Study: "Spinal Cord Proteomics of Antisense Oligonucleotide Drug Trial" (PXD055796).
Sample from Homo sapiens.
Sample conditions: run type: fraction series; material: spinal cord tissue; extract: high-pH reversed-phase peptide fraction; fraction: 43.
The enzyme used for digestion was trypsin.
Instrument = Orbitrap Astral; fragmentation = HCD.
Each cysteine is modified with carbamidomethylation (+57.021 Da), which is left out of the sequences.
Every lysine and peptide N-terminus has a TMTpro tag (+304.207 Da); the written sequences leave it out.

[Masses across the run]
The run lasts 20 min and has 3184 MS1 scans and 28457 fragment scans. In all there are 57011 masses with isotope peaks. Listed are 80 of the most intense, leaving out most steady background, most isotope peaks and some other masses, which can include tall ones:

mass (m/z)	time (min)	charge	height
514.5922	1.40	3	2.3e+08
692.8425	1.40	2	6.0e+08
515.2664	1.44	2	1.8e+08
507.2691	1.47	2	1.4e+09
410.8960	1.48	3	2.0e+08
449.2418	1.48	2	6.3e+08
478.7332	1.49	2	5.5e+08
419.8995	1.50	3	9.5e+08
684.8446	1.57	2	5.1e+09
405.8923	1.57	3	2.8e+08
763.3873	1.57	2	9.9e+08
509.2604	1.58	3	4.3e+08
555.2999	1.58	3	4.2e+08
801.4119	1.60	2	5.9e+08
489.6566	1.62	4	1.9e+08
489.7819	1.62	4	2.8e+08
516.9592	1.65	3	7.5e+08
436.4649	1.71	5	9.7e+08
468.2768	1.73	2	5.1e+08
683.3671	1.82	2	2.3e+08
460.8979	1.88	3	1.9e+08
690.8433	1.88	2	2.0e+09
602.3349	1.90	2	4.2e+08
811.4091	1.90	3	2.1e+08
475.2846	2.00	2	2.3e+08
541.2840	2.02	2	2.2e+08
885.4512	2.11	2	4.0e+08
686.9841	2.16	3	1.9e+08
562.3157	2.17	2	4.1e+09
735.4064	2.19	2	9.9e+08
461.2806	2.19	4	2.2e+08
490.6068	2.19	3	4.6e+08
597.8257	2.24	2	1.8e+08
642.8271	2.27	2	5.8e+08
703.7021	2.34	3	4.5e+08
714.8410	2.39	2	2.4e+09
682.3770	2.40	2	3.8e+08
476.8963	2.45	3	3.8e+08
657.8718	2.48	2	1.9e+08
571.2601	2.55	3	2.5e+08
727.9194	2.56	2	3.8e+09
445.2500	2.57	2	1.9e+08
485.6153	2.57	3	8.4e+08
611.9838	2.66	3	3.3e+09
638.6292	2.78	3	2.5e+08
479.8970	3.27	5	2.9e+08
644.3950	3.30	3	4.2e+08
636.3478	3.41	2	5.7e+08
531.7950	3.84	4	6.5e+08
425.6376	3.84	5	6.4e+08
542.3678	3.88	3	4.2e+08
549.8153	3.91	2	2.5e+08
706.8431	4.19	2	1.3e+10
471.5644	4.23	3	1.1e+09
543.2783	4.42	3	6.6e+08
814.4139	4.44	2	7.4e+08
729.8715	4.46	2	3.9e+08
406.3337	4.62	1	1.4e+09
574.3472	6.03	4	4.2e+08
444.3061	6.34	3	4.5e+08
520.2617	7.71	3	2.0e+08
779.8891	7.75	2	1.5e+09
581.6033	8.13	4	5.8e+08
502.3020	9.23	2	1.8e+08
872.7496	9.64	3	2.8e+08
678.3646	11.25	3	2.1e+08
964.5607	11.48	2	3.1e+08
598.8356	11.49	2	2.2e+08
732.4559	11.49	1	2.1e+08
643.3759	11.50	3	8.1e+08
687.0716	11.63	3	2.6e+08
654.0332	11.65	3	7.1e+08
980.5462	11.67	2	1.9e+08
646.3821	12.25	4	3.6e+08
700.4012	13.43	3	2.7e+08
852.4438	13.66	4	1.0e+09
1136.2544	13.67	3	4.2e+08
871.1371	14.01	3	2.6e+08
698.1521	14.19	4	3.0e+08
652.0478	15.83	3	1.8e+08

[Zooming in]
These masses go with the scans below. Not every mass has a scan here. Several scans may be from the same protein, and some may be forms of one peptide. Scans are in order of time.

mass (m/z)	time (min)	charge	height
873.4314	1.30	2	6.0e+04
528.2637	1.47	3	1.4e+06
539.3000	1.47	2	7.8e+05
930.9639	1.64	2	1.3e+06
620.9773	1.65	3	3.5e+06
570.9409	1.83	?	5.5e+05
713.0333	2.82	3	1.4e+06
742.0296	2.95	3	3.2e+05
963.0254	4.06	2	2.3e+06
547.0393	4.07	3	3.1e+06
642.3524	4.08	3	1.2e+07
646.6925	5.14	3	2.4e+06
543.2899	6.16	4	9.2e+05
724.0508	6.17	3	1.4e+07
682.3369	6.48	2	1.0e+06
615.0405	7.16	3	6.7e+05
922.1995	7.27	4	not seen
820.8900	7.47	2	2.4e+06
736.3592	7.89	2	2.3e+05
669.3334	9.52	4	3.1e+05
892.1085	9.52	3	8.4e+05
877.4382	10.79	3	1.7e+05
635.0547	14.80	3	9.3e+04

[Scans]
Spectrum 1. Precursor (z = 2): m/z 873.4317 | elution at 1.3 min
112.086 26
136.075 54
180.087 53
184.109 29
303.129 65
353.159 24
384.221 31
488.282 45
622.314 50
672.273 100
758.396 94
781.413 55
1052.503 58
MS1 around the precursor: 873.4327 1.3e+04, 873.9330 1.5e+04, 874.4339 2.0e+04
Peak assignments: 622.31: y(6) | 1052.50: y(10) | 781.41: b(5) | 488.28: b(2)-H2O | 303.13: int SSQ | 112.09: immonium R-NH3
Hits:
  NSTSSQSQTSTASR, low

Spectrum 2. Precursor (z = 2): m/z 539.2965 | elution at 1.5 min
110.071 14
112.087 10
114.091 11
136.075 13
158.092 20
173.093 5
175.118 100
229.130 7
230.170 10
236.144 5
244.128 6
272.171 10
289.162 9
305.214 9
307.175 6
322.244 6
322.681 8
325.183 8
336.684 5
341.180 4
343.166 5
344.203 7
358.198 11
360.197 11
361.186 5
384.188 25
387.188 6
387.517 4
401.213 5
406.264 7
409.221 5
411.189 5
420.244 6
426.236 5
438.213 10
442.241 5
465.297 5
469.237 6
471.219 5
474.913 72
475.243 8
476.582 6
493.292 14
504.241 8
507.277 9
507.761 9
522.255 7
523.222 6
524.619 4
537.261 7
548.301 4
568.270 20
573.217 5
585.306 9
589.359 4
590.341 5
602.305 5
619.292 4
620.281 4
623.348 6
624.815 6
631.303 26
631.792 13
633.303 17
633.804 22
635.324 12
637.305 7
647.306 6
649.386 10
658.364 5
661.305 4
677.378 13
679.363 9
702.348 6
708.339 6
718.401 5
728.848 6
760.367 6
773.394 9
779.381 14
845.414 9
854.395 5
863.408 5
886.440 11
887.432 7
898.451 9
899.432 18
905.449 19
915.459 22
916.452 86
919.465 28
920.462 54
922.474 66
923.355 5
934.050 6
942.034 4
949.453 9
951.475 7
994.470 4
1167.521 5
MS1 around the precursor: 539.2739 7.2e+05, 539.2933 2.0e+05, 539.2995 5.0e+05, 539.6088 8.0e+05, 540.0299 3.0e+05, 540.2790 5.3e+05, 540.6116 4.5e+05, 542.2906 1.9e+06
Peak assignments: 175.12: y(1) | 401.21: y(3) | 406.26: b(1) | 493.29: b(2) | 590.34: b(3) | 677.38: b(4) | 158.09: y(1)-NH3 | 384.19: y(3)-NH3 | 471.22: y(4)-NH3 | 568.27: y(5)-NH3 | 465.30: a(2) | 649.39: a(4) | 112.09: immonium R-NH3 | 305.21: tag ion
Hits:
  TSPSPER, low

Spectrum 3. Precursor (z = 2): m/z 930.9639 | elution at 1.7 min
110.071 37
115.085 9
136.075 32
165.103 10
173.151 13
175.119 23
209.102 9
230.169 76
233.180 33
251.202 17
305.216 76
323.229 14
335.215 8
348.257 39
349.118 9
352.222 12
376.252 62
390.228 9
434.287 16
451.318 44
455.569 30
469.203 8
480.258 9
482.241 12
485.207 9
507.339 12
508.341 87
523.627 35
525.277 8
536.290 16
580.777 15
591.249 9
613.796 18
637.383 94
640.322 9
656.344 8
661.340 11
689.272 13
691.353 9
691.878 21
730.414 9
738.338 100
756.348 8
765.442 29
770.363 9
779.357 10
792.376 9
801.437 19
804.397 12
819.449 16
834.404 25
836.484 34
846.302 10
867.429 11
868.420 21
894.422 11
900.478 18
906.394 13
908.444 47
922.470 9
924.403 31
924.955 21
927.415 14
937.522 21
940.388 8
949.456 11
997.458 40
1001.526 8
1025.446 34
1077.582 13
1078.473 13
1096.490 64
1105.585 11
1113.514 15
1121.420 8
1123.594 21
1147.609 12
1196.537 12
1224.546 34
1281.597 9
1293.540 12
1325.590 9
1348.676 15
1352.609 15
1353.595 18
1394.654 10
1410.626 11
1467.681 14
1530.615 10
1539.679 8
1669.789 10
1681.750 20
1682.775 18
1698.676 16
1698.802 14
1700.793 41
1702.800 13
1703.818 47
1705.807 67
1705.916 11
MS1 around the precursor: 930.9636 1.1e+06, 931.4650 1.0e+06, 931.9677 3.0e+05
Peak assignments: 451.32: y(1) | 508.34: y(2) | 637.38: y(3) | 765.44: y(4) | 836.48: y(5) | 937.52: y(6) | 1123.59: y(8) | 376.25: b(1) | 536.29: b(2) | 738.34: b(4) | 924.40: b(6) | 1025.45: b(7) | 1096.49: b(8) | 1224.55: b(9) | 1353.60: b(10) | 1410.63: b(11) | 434.29: y(1)-NH3 | 819.45: y(5)-NH3 | 1105.59: y(8)-H2O | 1467.68: y(11)-H2O | 906.39: b(6)-H2O | 1078.47: b(8)-H2O | 348.26: a(1) | 997.46: a(7) | 1325.59: a(10) | 305.22: tag ion
Hits:
  ACSDEGTAQEGK, high

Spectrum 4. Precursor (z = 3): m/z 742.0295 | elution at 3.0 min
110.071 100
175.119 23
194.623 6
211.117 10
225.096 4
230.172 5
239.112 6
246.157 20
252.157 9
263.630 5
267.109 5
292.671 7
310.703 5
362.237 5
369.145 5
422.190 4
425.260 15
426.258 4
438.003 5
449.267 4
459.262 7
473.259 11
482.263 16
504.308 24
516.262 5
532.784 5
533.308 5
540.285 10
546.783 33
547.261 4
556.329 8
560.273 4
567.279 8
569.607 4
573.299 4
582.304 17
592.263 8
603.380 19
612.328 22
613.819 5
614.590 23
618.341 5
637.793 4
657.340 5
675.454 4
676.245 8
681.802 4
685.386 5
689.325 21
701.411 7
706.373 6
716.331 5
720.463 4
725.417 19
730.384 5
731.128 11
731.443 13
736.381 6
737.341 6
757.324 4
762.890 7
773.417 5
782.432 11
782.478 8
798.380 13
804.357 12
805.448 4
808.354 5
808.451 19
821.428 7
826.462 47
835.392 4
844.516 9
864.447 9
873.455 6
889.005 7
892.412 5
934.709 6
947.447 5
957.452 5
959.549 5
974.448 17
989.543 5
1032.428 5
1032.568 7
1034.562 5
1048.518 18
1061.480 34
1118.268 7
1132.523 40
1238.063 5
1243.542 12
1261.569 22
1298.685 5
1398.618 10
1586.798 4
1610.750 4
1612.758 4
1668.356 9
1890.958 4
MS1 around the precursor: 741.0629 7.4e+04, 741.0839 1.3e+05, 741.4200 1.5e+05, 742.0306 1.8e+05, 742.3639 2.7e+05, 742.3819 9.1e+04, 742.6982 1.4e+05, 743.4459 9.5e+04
Peak assignments: 175.12: y(1) | 246.16: y(2) | 560.27: y(5) | 689.33: y(6) | 804.36: y(7) | 974.45: y(9) | 1061.48: y(10) | 1132.52: y(11) | 1261.57: y(12) | 1398.62: y(13) | 1612.76: y(15) | 362.24: b(1) | 449.27: b(2) | 612.33: b(3) | 725.42: b(4) | 826.46: b(5) | 482.26: b(6)++ | 546.78: b(7)++ | 582.30: b(8)++ | 1243.54: y(12)-H2O | 798.38: y(15)-NH3++ | 808.45: b(5)-H2O | 473.26: b(6)-H2O++ | 573.30: b(8)-H2O++ | 211.12: int TH-CO | 239.11: int TH | 267.11: int HE | 110.07: immonium H
Hits:
  GSYLTHEASGLDEQGEAR, high

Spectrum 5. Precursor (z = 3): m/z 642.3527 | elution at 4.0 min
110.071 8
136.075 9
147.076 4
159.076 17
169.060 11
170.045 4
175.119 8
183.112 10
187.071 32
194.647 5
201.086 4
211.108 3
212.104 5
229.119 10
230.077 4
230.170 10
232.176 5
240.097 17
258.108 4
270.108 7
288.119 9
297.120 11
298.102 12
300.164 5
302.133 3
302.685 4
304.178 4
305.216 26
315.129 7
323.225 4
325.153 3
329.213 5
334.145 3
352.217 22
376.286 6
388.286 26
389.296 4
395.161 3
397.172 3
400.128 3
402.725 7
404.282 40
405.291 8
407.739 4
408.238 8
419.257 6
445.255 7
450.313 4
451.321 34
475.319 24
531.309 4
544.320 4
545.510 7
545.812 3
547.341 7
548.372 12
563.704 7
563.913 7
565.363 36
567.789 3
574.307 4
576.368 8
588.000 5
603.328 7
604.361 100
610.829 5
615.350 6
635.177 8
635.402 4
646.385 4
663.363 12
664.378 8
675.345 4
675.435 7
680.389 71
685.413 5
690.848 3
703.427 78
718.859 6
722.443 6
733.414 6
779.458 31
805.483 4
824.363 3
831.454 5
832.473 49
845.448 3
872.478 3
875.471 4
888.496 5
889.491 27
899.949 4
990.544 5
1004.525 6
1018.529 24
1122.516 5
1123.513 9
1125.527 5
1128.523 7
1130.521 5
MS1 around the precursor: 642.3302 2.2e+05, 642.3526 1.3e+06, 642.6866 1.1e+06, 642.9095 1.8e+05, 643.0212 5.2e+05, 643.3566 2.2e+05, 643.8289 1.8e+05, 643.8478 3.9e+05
Peak assignments: 451.32: y(1) | 565.36: y(2) | 680.39: y(3) | 779.46: y(4) | 404.28: b(1) | 475.32: b(2) | 604.36: b(3) | 703.43: b(4) | 832.47: b(5) | 889.49: b(6) | 1018.53: b(7) | 663.36: y(3)-NH3 | 445.26: y(5)-H2O++ | 685.41: b(4)-H2O | 376.29: a(1) | 576.37: a(3) | 675.44: a(4) | 990.54: a(7) | 159.08: int EG-CO | 169.06: int EG-H2O | 187.07: int EG | 201.09: int AE | 211.11: int EV-H2O | 229.12: int EV | 230.08: int DN | 240.10: int EQ-H2O | 258.11: int EQ | 297.12: int GEQ-H2O | 315.13: int GEQ | 305.22: tag ion
Hits:
  VAEVEGEQVDNK, high

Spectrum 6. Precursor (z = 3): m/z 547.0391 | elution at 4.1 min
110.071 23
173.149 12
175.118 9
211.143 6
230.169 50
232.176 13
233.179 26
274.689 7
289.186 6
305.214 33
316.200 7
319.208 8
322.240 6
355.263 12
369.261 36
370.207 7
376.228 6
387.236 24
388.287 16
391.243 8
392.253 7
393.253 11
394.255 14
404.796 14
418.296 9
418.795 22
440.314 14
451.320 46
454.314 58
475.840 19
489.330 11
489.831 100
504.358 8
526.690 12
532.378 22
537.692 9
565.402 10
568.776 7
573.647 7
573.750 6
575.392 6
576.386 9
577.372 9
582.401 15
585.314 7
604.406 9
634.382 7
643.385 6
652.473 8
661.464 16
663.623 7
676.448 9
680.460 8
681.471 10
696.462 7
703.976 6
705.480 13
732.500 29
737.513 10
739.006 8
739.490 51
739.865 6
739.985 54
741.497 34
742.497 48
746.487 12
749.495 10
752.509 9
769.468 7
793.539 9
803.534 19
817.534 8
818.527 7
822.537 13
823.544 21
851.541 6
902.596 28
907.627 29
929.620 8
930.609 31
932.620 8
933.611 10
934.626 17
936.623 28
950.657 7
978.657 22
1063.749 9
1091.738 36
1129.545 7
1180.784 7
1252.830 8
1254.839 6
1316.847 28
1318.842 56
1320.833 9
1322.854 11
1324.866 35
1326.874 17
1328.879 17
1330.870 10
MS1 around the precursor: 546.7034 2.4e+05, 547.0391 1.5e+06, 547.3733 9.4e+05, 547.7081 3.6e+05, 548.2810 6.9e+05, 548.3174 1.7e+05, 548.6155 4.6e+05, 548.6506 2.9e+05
Peak assignments: 451.32: y(1) | 274.69: y(2)++ | 732.50: y(4) | 803.53: y(5) | 902.60: y(6) | 737.51: b(1) | 369.26: b(1)++ | 418.80: b(2)++ | 907.63: b(3) | 454.31: b(3)++ | 978.66: b(4) | 489.83: b(4)++ | 1091.74: b(5) | 950.66: a(4) | 1063.75: a(5) | 305.21: tag ion
Hits:
  KVAALPK, high

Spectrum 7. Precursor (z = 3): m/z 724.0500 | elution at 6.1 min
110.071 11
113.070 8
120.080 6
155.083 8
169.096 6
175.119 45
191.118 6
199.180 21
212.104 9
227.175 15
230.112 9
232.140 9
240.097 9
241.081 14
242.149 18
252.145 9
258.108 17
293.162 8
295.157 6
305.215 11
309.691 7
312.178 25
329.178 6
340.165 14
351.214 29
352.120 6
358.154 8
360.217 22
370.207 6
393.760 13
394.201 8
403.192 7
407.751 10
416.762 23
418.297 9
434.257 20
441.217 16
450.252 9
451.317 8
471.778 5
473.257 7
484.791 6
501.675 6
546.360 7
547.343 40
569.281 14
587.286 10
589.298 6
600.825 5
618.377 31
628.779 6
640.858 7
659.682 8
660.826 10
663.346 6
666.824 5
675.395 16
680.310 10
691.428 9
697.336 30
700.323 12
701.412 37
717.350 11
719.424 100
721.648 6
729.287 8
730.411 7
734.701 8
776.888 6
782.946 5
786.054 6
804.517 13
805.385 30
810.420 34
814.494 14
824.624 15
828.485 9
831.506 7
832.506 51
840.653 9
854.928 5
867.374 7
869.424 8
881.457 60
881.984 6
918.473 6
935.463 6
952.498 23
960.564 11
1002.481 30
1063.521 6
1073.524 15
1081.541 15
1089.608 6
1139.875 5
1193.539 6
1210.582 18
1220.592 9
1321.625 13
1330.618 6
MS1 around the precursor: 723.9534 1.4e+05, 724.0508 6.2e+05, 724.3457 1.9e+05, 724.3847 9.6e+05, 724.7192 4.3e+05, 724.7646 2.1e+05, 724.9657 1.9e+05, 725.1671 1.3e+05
Peak assignments: 175.12: y(1) | 312.18: y(2) | 441.22: y(3) | 569.28: y(4) | 697.34: y(5) | 810.42: y(6) | 881.46: y(7) | 952.50: y(8) | 1081.54: y(9) | 1210.58: y(10) | 776.89: y(13)++ | 418.30: b(1) | 547.34: b(2) | 618.38: b(3) | 719.42: b(4) | 832.51: b(5) | 960.56: b(6) | 1089.61: b(7) | 680.31: y(5)-NH3 | 340.17: y(5)-H2O++ | 935.46: y(8)-NH3 | 1063.52: y(9)-H2O | 1193.54: y(10)-NH3 | 1321.63: y(11)-NH3 | 660.83: y(11)-H2O++ | 717.35: y(12)-H2O++ | 701.41: b(4)-H2O | 814.49: b(5)-H2O | 691.43: a(4) | 804.52: a(5) | 230.11: int QE-CO | 240.10: int QE-H2O | 242.15: int LQ | 258.11: int QE | 370.21: int IQQ | 110.07: immonium H | 305.22: tag ion
Hits:
  LEATLQEEAAIQQEHR, high

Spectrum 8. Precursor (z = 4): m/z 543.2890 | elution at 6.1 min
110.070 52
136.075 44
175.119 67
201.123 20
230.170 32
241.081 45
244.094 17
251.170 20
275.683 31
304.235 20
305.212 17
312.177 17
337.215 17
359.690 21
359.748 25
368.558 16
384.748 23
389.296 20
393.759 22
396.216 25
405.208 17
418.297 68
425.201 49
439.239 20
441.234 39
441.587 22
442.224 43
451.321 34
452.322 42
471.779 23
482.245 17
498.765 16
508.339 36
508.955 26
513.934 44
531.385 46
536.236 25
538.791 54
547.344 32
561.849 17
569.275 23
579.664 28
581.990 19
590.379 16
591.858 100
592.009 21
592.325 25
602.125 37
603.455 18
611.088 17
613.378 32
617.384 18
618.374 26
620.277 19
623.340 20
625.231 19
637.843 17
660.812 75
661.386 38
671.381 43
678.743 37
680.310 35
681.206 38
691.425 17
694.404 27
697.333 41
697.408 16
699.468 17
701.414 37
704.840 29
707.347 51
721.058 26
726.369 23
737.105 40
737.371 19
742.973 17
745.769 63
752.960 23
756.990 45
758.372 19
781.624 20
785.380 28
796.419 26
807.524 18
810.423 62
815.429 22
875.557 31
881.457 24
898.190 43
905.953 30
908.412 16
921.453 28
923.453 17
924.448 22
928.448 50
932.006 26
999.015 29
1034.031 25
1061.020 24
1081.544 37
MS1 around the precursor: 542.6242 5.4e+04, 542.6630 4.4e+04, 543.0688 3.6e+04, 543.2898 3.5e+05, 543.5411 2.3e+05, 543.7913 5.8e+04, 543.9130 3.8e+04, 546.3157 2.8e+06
The same neutral mass as scan 7, at another charge and at about the same time. Shared peaks include scan 7's b(3), y(1), y(2), y(4), y(5), y(6), y(7) and y(9).
Peak assignments: 175.12: y(1) | 312.18: y(2) | 569.28: y(4) | 697.33: y(5) | 810.42: y(6) | 881.46: y(7) | 441.23: y(7)++ | 1081.54: y(9) | 726.37: y(12)++ | 418.30: b(1) | 547.34: b(2) | 618.37: b(3) | 680.31: y(5)-NH3 | 660.81: y(11)-H2O++ | 701.41: b(4)-H2O | 590.38: a(3) | 538.79: precursor-H2O++++ | 110.07: immonium H | 305.21: tag ion
Hits:
  LEATLQEEAAIQQEHR, high

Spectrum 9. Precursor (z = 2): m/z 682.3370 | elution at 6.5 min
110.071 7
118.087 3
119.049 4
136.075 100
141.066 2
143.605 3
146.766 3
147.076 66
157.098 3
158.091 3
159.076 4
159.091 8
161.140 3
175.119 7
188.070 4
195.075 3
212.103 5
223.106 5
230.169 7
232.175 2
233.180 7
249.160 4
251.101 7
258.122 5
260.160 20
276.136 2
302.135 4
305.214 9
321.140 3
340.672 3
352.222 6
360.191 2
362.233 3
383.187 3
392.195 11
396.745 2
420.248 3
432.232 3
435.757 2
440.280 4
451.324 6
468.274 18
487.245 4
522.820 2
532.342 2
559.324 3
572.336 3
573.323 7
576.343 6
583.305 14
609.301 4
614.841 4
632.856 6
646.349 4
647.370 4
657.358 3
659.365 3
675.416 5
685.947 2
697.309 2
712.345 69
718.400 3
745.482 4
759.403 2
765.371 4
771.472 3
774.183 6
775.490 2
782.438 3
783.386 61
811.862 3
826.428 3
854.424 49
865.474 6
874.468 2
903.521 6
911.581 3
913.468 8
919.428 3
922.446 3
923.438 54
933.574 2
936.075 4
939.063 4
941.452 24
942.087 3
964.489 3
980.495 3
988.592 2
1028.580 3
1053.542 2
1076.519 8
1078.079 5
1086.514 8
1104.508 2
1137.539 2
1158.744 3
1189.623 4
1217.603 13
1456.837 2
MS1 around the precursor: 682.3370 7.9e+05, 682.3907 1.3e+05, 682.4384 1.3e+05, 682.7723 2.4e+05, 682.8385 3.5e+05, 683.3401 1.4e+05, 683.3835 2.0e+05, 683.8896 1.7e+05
Peak assignments: 147.08: y(1) | 260.16: y(2) | 468.27: b(1) | 583.31: b(2) | 712.35: b(3) | 783.39: b(4) | 854.42: b(5) | 941.45: b(6) | 1104.51: b(7) | 1217.60: b(8) | 765.37: b(4)-H2O | 923.44: b(6)-H2O | 1086.51: b(7)-H2O | 440.28: a(1) | 826.43: a(5) | 1076.52: a(7) | 141.07: int AS-H2O | 159.08: int AS | 223.11: int SY-CO | 251.10: int SY | 136.08: immonium Y | 305.21: tag ion
Hits:
  YDEAASYIQ, high

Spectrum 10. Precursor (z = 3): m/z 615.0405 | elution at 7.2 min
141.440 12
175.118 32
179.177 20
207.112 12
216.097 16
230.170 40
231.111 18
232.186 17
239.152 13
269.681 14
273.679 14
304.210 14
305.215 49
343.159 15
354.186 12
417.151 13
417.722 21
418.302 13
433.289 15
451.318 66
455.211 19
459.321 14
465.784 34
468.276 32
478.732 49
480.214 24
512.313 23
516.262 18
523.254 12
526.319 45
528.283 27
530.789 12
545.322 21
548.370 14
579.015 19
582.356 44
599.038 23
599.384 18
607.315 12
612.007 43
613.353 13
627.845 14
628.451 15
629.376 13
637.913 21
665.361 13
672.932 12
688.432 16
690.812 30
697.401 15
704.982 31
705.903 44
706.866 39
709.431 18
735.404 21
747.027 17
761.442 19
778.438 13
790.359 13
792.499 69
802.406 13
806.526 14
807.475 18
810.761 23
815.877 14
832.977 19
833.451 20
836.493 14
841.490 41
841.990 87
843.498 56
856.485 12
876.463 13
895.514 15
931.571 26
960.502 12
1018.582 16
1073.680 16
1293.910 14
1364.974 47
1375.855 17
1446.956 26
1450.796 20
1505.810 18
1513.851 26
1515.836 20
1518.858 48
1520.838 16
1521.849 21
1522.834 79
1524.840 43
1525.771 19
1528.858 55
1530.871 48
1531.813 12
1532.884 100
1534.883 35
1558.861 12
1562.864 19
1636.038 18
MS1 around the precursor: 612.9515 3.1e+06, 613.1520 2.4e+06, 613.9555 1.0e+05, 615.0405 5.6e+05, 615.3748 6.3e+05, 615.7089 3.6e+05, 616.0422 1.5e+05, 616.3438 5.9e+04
Peak assignments: 451.32: y(1) | 582.36: y(2) | 792.50: y(4) | 1375.86: y(9) | 688.43: y(9)++ | 468.28: b(1) | 709.43: b(3) | 895.51: b(5) | 526.32: b(6)++ | 931.57: y(5)-NH3 | 778.44: b(4)-H2O | 305.22: tag ion
Hits:
  YLQSVRPLMK, fairly high

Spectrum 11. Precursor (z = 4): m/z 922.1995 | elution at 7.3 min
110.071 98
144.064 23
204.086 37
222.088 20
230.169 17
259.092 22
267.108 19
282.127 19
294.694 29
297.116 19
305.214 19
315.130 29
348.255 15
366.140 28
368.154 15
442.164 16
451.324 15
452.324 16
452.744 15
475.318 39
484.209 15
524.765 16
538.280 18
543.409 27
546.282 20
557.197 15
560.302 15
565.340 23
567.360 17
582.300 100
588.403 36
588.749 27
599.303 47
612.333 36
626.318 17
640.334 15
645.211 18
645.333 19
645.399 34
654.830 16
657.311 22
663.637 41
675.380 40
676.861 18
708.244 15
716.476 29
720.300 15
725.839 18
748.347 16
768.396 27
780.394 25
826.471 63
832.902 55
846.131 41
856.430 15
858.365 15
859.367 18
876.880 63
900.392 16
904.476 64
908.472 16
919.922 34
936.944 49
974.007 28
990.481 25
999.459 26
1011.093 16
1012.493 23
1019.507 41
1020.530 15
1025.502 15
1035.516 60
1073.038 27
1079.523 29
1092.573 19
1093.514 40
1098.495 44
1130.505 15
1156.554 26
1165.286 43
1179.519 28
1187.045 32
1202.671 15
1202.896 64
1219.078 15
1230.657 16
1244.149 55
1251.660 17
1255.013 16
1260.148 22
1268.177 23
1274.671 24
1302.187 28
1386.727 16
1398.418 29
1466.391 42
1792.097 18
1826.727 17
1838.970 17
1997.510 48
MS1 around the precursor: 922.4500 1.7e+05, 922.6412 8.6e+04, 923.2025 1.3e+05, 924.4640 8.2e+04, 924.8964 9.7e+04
Peak assignments: 451.32: y(1) | 294.69: y(2)++ | 645.40: y(3) | 904.48: y(6) | 452.74: y(6)++ | 1019.51: y(7) | 640.33: y(9)++ | 1079.52: y(27)+++ | 612.33: b(3) | 826.47: b(5) | 1092.57: b(7) | 582.30: b(8)++ | 768.40: b(12)++ | 832.90: b(13)++ | 1025.50: b(17)++ | 645.33: b(10)-H2O++ | 315.13: int EQG | 368.15: int THE | 110.07: immonium H | 305.21: tag ion
Hits:
  GSYLTHEASGLDEQGEAREAFLN[Deamidated]GSDGHK isolated at M+1, fairly high

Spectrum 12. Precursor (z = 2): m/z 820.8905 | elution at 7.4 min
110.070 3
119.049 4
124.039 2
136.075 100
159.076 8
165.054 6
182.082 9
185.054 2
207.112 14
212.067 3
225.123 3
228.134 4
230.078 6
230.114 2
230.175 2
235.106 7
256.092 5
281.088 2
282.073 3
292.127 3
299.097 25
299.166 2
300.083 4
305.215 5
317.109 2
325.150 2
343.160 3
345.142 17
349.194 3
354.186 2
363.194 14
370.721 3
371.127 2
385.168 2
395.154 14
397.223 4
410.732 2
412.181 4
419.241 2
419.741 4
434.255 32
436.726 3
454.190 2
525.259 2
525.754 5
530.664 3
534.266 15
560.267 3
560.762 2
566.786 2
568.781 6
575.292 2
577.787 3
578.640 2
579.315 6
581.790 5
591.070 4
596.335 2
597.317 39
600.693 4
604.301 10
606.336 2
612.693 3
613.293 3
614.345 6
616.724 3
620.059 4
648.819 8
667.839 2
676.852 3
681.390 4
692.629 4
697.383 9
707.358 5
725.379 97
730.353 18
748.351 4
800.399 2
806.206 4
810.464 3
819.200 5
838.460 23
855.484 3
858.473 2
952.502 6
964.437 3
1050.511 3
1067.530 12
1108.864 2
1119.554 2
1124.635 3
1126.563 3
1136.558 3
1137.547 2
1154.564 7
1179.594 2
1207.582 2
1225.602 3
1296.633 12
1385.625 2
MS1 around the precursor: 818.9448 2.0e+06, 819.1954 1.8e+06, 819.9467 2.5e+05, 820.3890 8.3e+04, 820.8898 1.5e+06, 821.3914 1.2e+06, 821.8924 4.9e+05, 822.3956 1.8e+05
Peak assignments: 182.08: y(1) | 345.14: y(2) | 434.26: b(1) | 597.32: b(2) | 725.38: b(3) | 838.46: b(4) | 952.50: b(5) | 1067.53: b(6) | 1154.56: b(7) | 1225.60: b(8) | 1296.63: b(9) | 579.32: b(2)-H2O | 707.36: b(3)-H2O | 1050.51: b(6)-NH3 | 1136.56: b(7)-H2O | 1137.55: b(7)-NH3 | 1207.58: b(8)-H2O | 697.38: a(3) | 810.46: a(4) | 1126.56: a(7) | 159.08: int SA | 207.11: int AY-CO | 228.13: int LN | 230.08: int ND | 230.11: int SAA | 235.11: int AY | 292.13: int YQ | 299.10: int NDS-H2O | 317.11: int NDS | 343.16: int LND | 136.08: immonium Y | 305.22: tag ion
Hits:
  EYQLNDSAAYY, high

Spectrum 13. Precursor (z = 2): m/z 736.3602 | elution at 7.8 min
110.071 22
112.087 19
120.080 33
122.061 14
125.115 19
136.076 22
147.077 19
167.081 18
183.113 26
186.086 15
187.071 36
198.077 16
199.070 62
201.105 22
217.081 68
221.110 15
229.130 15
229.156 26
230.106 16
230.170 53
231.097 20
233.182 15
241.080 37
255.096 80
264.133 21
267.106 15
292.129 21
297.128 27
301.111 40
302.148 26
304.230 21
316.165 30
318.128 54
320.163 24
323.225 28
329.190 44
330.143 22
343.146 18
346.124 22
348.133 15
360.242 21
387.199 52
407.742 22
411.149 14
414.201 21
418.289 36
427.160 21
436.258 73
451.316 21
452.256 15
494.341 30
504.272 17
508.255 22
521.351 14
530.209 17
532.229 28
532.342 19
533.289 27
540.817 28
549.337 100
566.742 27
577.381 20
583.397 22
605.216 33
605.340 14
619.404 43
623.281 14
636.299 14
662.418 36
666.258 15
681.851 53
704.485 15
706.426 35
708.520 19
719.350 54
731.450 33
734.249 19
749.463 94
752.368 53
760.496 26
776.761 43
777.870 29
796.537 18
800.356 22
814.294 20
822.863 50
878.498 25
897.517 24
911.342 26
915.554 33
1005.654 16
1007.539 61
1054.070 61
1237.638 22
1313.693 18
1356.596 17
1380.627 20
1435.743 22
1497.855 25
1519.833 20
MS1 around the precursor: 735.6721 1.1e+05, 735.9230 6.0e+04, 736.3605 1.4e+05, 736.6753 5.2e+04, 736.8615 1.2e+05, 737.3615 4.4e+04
Peak assignments: 436.26: b(1) | 549.34: b(2) | 662.42: b(3) | 749.46: b(4) | 878.50: b(5) | 1007.54: b(6) | 1237.64: b(8) | 217.08: y(2)-H2O | 318.13: y(3)-H2O | 731.45: b(4)-H2O | 521.35: a(2)
Hits:
  MLLSEEETES, high

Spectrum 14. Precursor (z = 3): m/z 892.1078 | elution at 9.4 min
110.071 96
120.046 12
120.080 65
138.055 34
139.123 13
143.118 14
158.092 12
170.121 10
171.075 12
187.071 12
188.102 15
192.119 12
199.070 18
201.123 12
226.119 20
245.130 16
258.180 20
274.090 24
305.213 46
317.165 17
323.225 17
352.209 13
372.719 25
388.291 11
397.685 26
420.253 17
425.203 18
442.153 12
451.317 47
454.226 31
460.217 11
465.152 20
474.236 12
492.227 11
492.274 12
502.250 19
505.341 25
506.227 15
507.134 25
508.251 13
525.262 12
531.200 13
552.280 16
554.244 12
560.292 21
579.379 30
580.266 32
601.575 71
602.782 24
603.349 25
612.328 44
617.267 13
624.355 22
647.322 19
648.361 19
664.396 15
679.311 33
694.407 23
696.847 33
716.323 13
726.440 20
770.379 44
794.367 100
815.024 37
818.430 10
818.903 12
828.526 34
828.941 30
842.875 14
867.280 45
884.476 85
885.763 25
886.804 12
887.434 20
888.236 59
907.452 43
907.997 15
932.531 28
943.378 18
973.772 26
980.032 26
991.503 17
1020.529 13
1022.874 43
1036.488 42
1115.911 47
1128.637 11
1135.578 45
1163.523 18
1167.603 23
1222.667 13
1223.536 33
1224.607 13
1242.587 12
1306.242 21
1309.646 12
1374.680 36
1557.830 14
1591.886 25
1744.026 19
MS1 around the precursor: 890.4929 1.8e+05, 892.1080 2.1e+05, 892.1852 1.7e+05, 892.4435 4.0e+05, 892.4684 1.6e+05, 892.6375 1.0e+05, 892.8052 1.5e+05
Peak assignments: 451.32: y(1) | 579.38: y(2) | 694.41: y(3) | 1167.60: y(7) | 1224.61: y(8) | 696.85: y(10)++ | 770.38: y(11)++ | 580.27: b(2) | 794.37: b(4) | 907.45: b(5) | 1036.49: b(6) | 1135.58: b(7) | 1020.53: y(6)-H2O | 1374.68: y(10)-H2O | 552.28: a(2) | 226.12: int PAG | 120.08: immonium F | 305.21: tag ion
Hits:
  DCVDIEVFPAGENTEDQK, high

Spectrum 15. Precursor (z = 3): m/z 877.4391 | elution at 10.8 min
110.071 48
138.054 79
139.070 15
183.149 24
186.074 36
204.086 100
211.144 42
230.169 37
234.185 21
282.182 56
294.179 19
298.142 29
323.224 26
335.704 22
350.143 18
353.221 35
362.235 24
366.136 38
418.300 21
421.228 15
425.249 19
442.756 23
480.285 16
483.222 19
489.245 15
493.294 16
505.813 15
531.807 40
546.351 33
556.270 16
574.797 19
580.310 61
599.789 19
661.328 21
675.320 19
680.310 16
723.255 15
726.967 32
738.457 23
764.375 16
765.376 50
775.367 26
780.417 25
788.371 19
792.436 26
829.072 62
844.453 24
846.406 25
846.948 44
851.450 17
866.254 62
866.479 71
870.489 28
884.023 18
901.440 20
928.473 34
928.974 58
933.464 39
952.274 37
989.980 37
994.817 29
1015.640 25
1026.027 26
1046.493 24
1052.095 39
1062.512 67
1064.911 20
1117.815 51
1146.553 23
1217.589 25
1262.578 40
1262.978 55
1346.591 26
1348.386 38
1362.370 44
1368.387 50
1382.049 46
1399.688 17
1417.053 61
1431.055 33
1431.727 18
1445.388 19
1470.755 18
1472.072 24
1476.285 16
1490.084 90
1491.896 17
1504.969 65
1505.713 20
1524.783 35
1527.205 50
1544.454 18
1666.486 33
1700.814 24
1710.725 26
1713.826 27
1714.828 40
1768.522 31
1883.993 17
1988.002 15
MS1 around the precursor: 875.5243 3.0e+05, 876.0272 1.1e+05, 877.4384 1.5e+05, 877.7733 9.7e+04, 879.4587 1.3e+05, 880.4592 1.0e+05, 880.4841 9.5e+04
Peak assignments: 661.33: y(6) | 775.37: y(7) | 846.41: y(8) | 1046.49: y(10) | 765.38: b(4) | 933.46: b(6) | 1062.51: b(7) | 599.79: y(12)-H2O++
Hits:
  MEAEPAEPLAAAVEAANGAEQTR, fairly high

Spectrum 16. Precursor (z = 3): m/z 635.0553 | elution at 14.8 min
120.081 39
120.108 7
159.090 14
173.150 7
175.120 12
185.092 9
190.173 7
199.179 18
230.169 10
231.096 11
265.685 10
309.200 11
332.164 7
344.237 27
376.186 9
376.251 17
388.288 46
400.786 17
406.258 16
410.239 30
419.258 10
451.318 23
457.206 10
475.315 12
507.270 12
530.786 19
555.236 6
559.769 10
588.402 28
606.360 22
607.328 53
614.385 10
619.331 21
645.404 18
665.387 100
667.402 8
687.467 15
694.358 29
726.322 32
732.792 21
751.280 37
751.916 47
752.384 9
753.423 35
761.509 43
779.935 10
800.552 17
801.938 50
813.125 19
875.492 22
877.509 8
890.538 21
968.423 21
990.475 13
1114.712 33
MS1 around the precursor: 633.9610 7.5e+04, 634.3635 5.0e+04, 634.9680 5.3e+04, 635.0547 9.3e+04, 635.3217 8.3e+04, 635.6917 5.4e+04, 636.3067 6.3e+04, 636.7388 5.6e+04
Peak assignments: 451.32: y(1) | 614.39: y(2) | 875.49: y(4) | 376.25: b(1) | 475.32: b(2) | 588.40: b(3) | 687.47: b(4) | 800.55: b(5) | 120.08: immonium F
Hits:
  AVIVLVENFYK, high

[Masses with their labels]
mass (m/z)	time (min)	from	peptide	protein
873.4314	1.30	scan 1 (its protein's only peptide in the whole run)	NSTSSQSQTSTASR (uncertain)	FIP1L1, if the peptide is right (rests on one peptide)
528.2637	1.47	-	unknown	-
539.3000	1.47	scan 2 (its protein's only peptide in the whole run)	TSPSPER (uncertain)	TRIM14, if the peptide is right (rests on one peptide)
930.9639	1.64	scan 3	ACSDEGTAQEGK	MARCKSL1
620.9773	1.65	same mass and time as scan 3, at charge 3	ACSDEGTAQEGK	MARCKSL1
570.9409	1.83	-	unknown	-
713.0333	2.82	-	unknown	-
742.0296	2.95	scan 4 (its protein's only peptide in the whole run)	GSYLTHEASGLDEQGEAR	CADM4 (rests on one peptide)
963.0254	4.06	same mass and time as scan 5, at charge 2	VAEVEGEQVDNK	LETM1
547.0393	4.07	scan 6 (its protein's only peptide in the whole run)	KVAALPK	UBA5 (rests on one peptide)
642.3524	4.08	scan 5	VAEVEGEQVDNK	LETM1
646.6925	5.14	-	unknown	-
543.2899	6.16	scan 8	LEATLQEEAAIQQEHR	LETM1
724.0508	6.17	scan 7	LEATLQEEAAIQQEHR	LETM1
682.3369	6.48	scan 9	YDEAASYIQ	GNAI2
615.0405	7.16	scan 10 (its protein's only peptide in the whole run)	YLQSVRPLMK	CPT1A (rests on one peptide)
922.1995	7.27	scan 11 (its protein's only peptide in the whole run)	GSYLTHEASGLDEQGEAREAFLN[Deamidated]GSDGHK isolated at M+1	CADM4 (rests on one peptide)
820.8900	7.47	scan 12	EYQLNDSAAYY	GNAI2 (or a close relative)
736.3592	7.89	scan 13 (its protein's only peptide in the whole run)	MLLSEEETES	TRMT112 (rests on one peptide)
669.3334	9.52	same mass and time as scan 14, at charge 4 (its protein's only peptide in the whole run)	DCVDIEVFPAGENTEDQK	LRRFIP1 (rests on one peptide)
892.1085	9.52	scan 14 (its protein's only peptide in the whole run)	DCVDIEVFPAGENTEDQK	LRRFIP1 (rests on one peptide)
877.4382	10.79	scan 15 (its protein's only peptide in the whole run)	MEAEPAEPLAAAVEAANGAEQTR	SMTN (rests on one peptide)
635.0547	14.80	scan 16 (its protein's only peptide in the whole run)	AVIVLVENFYK	S100A16 (rests on one peptide)

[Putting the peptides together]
- Scans 4 and 11: 2 peptides of Cell adhesion molecule 4 (CADM4, Q8NFZ8). These scans cover residues 353-381 of its 388 residues.
- Scans 5, 7 and 8: 2 peptides of Mitochondrial proton/calcium exchanger protein (LETM1, O95202). These scans cover residues 452-463 and 466-481 of its 739 residues.
- Scans 9 and 12: 2 peptides of Guanine nucleotide-binding protein G(i) subunit alpha-2 (GNAI2, P04899). These scans cover residues 146-156 and 297-305 of its 355 residues. 1 of the peptides could also come from a close relative.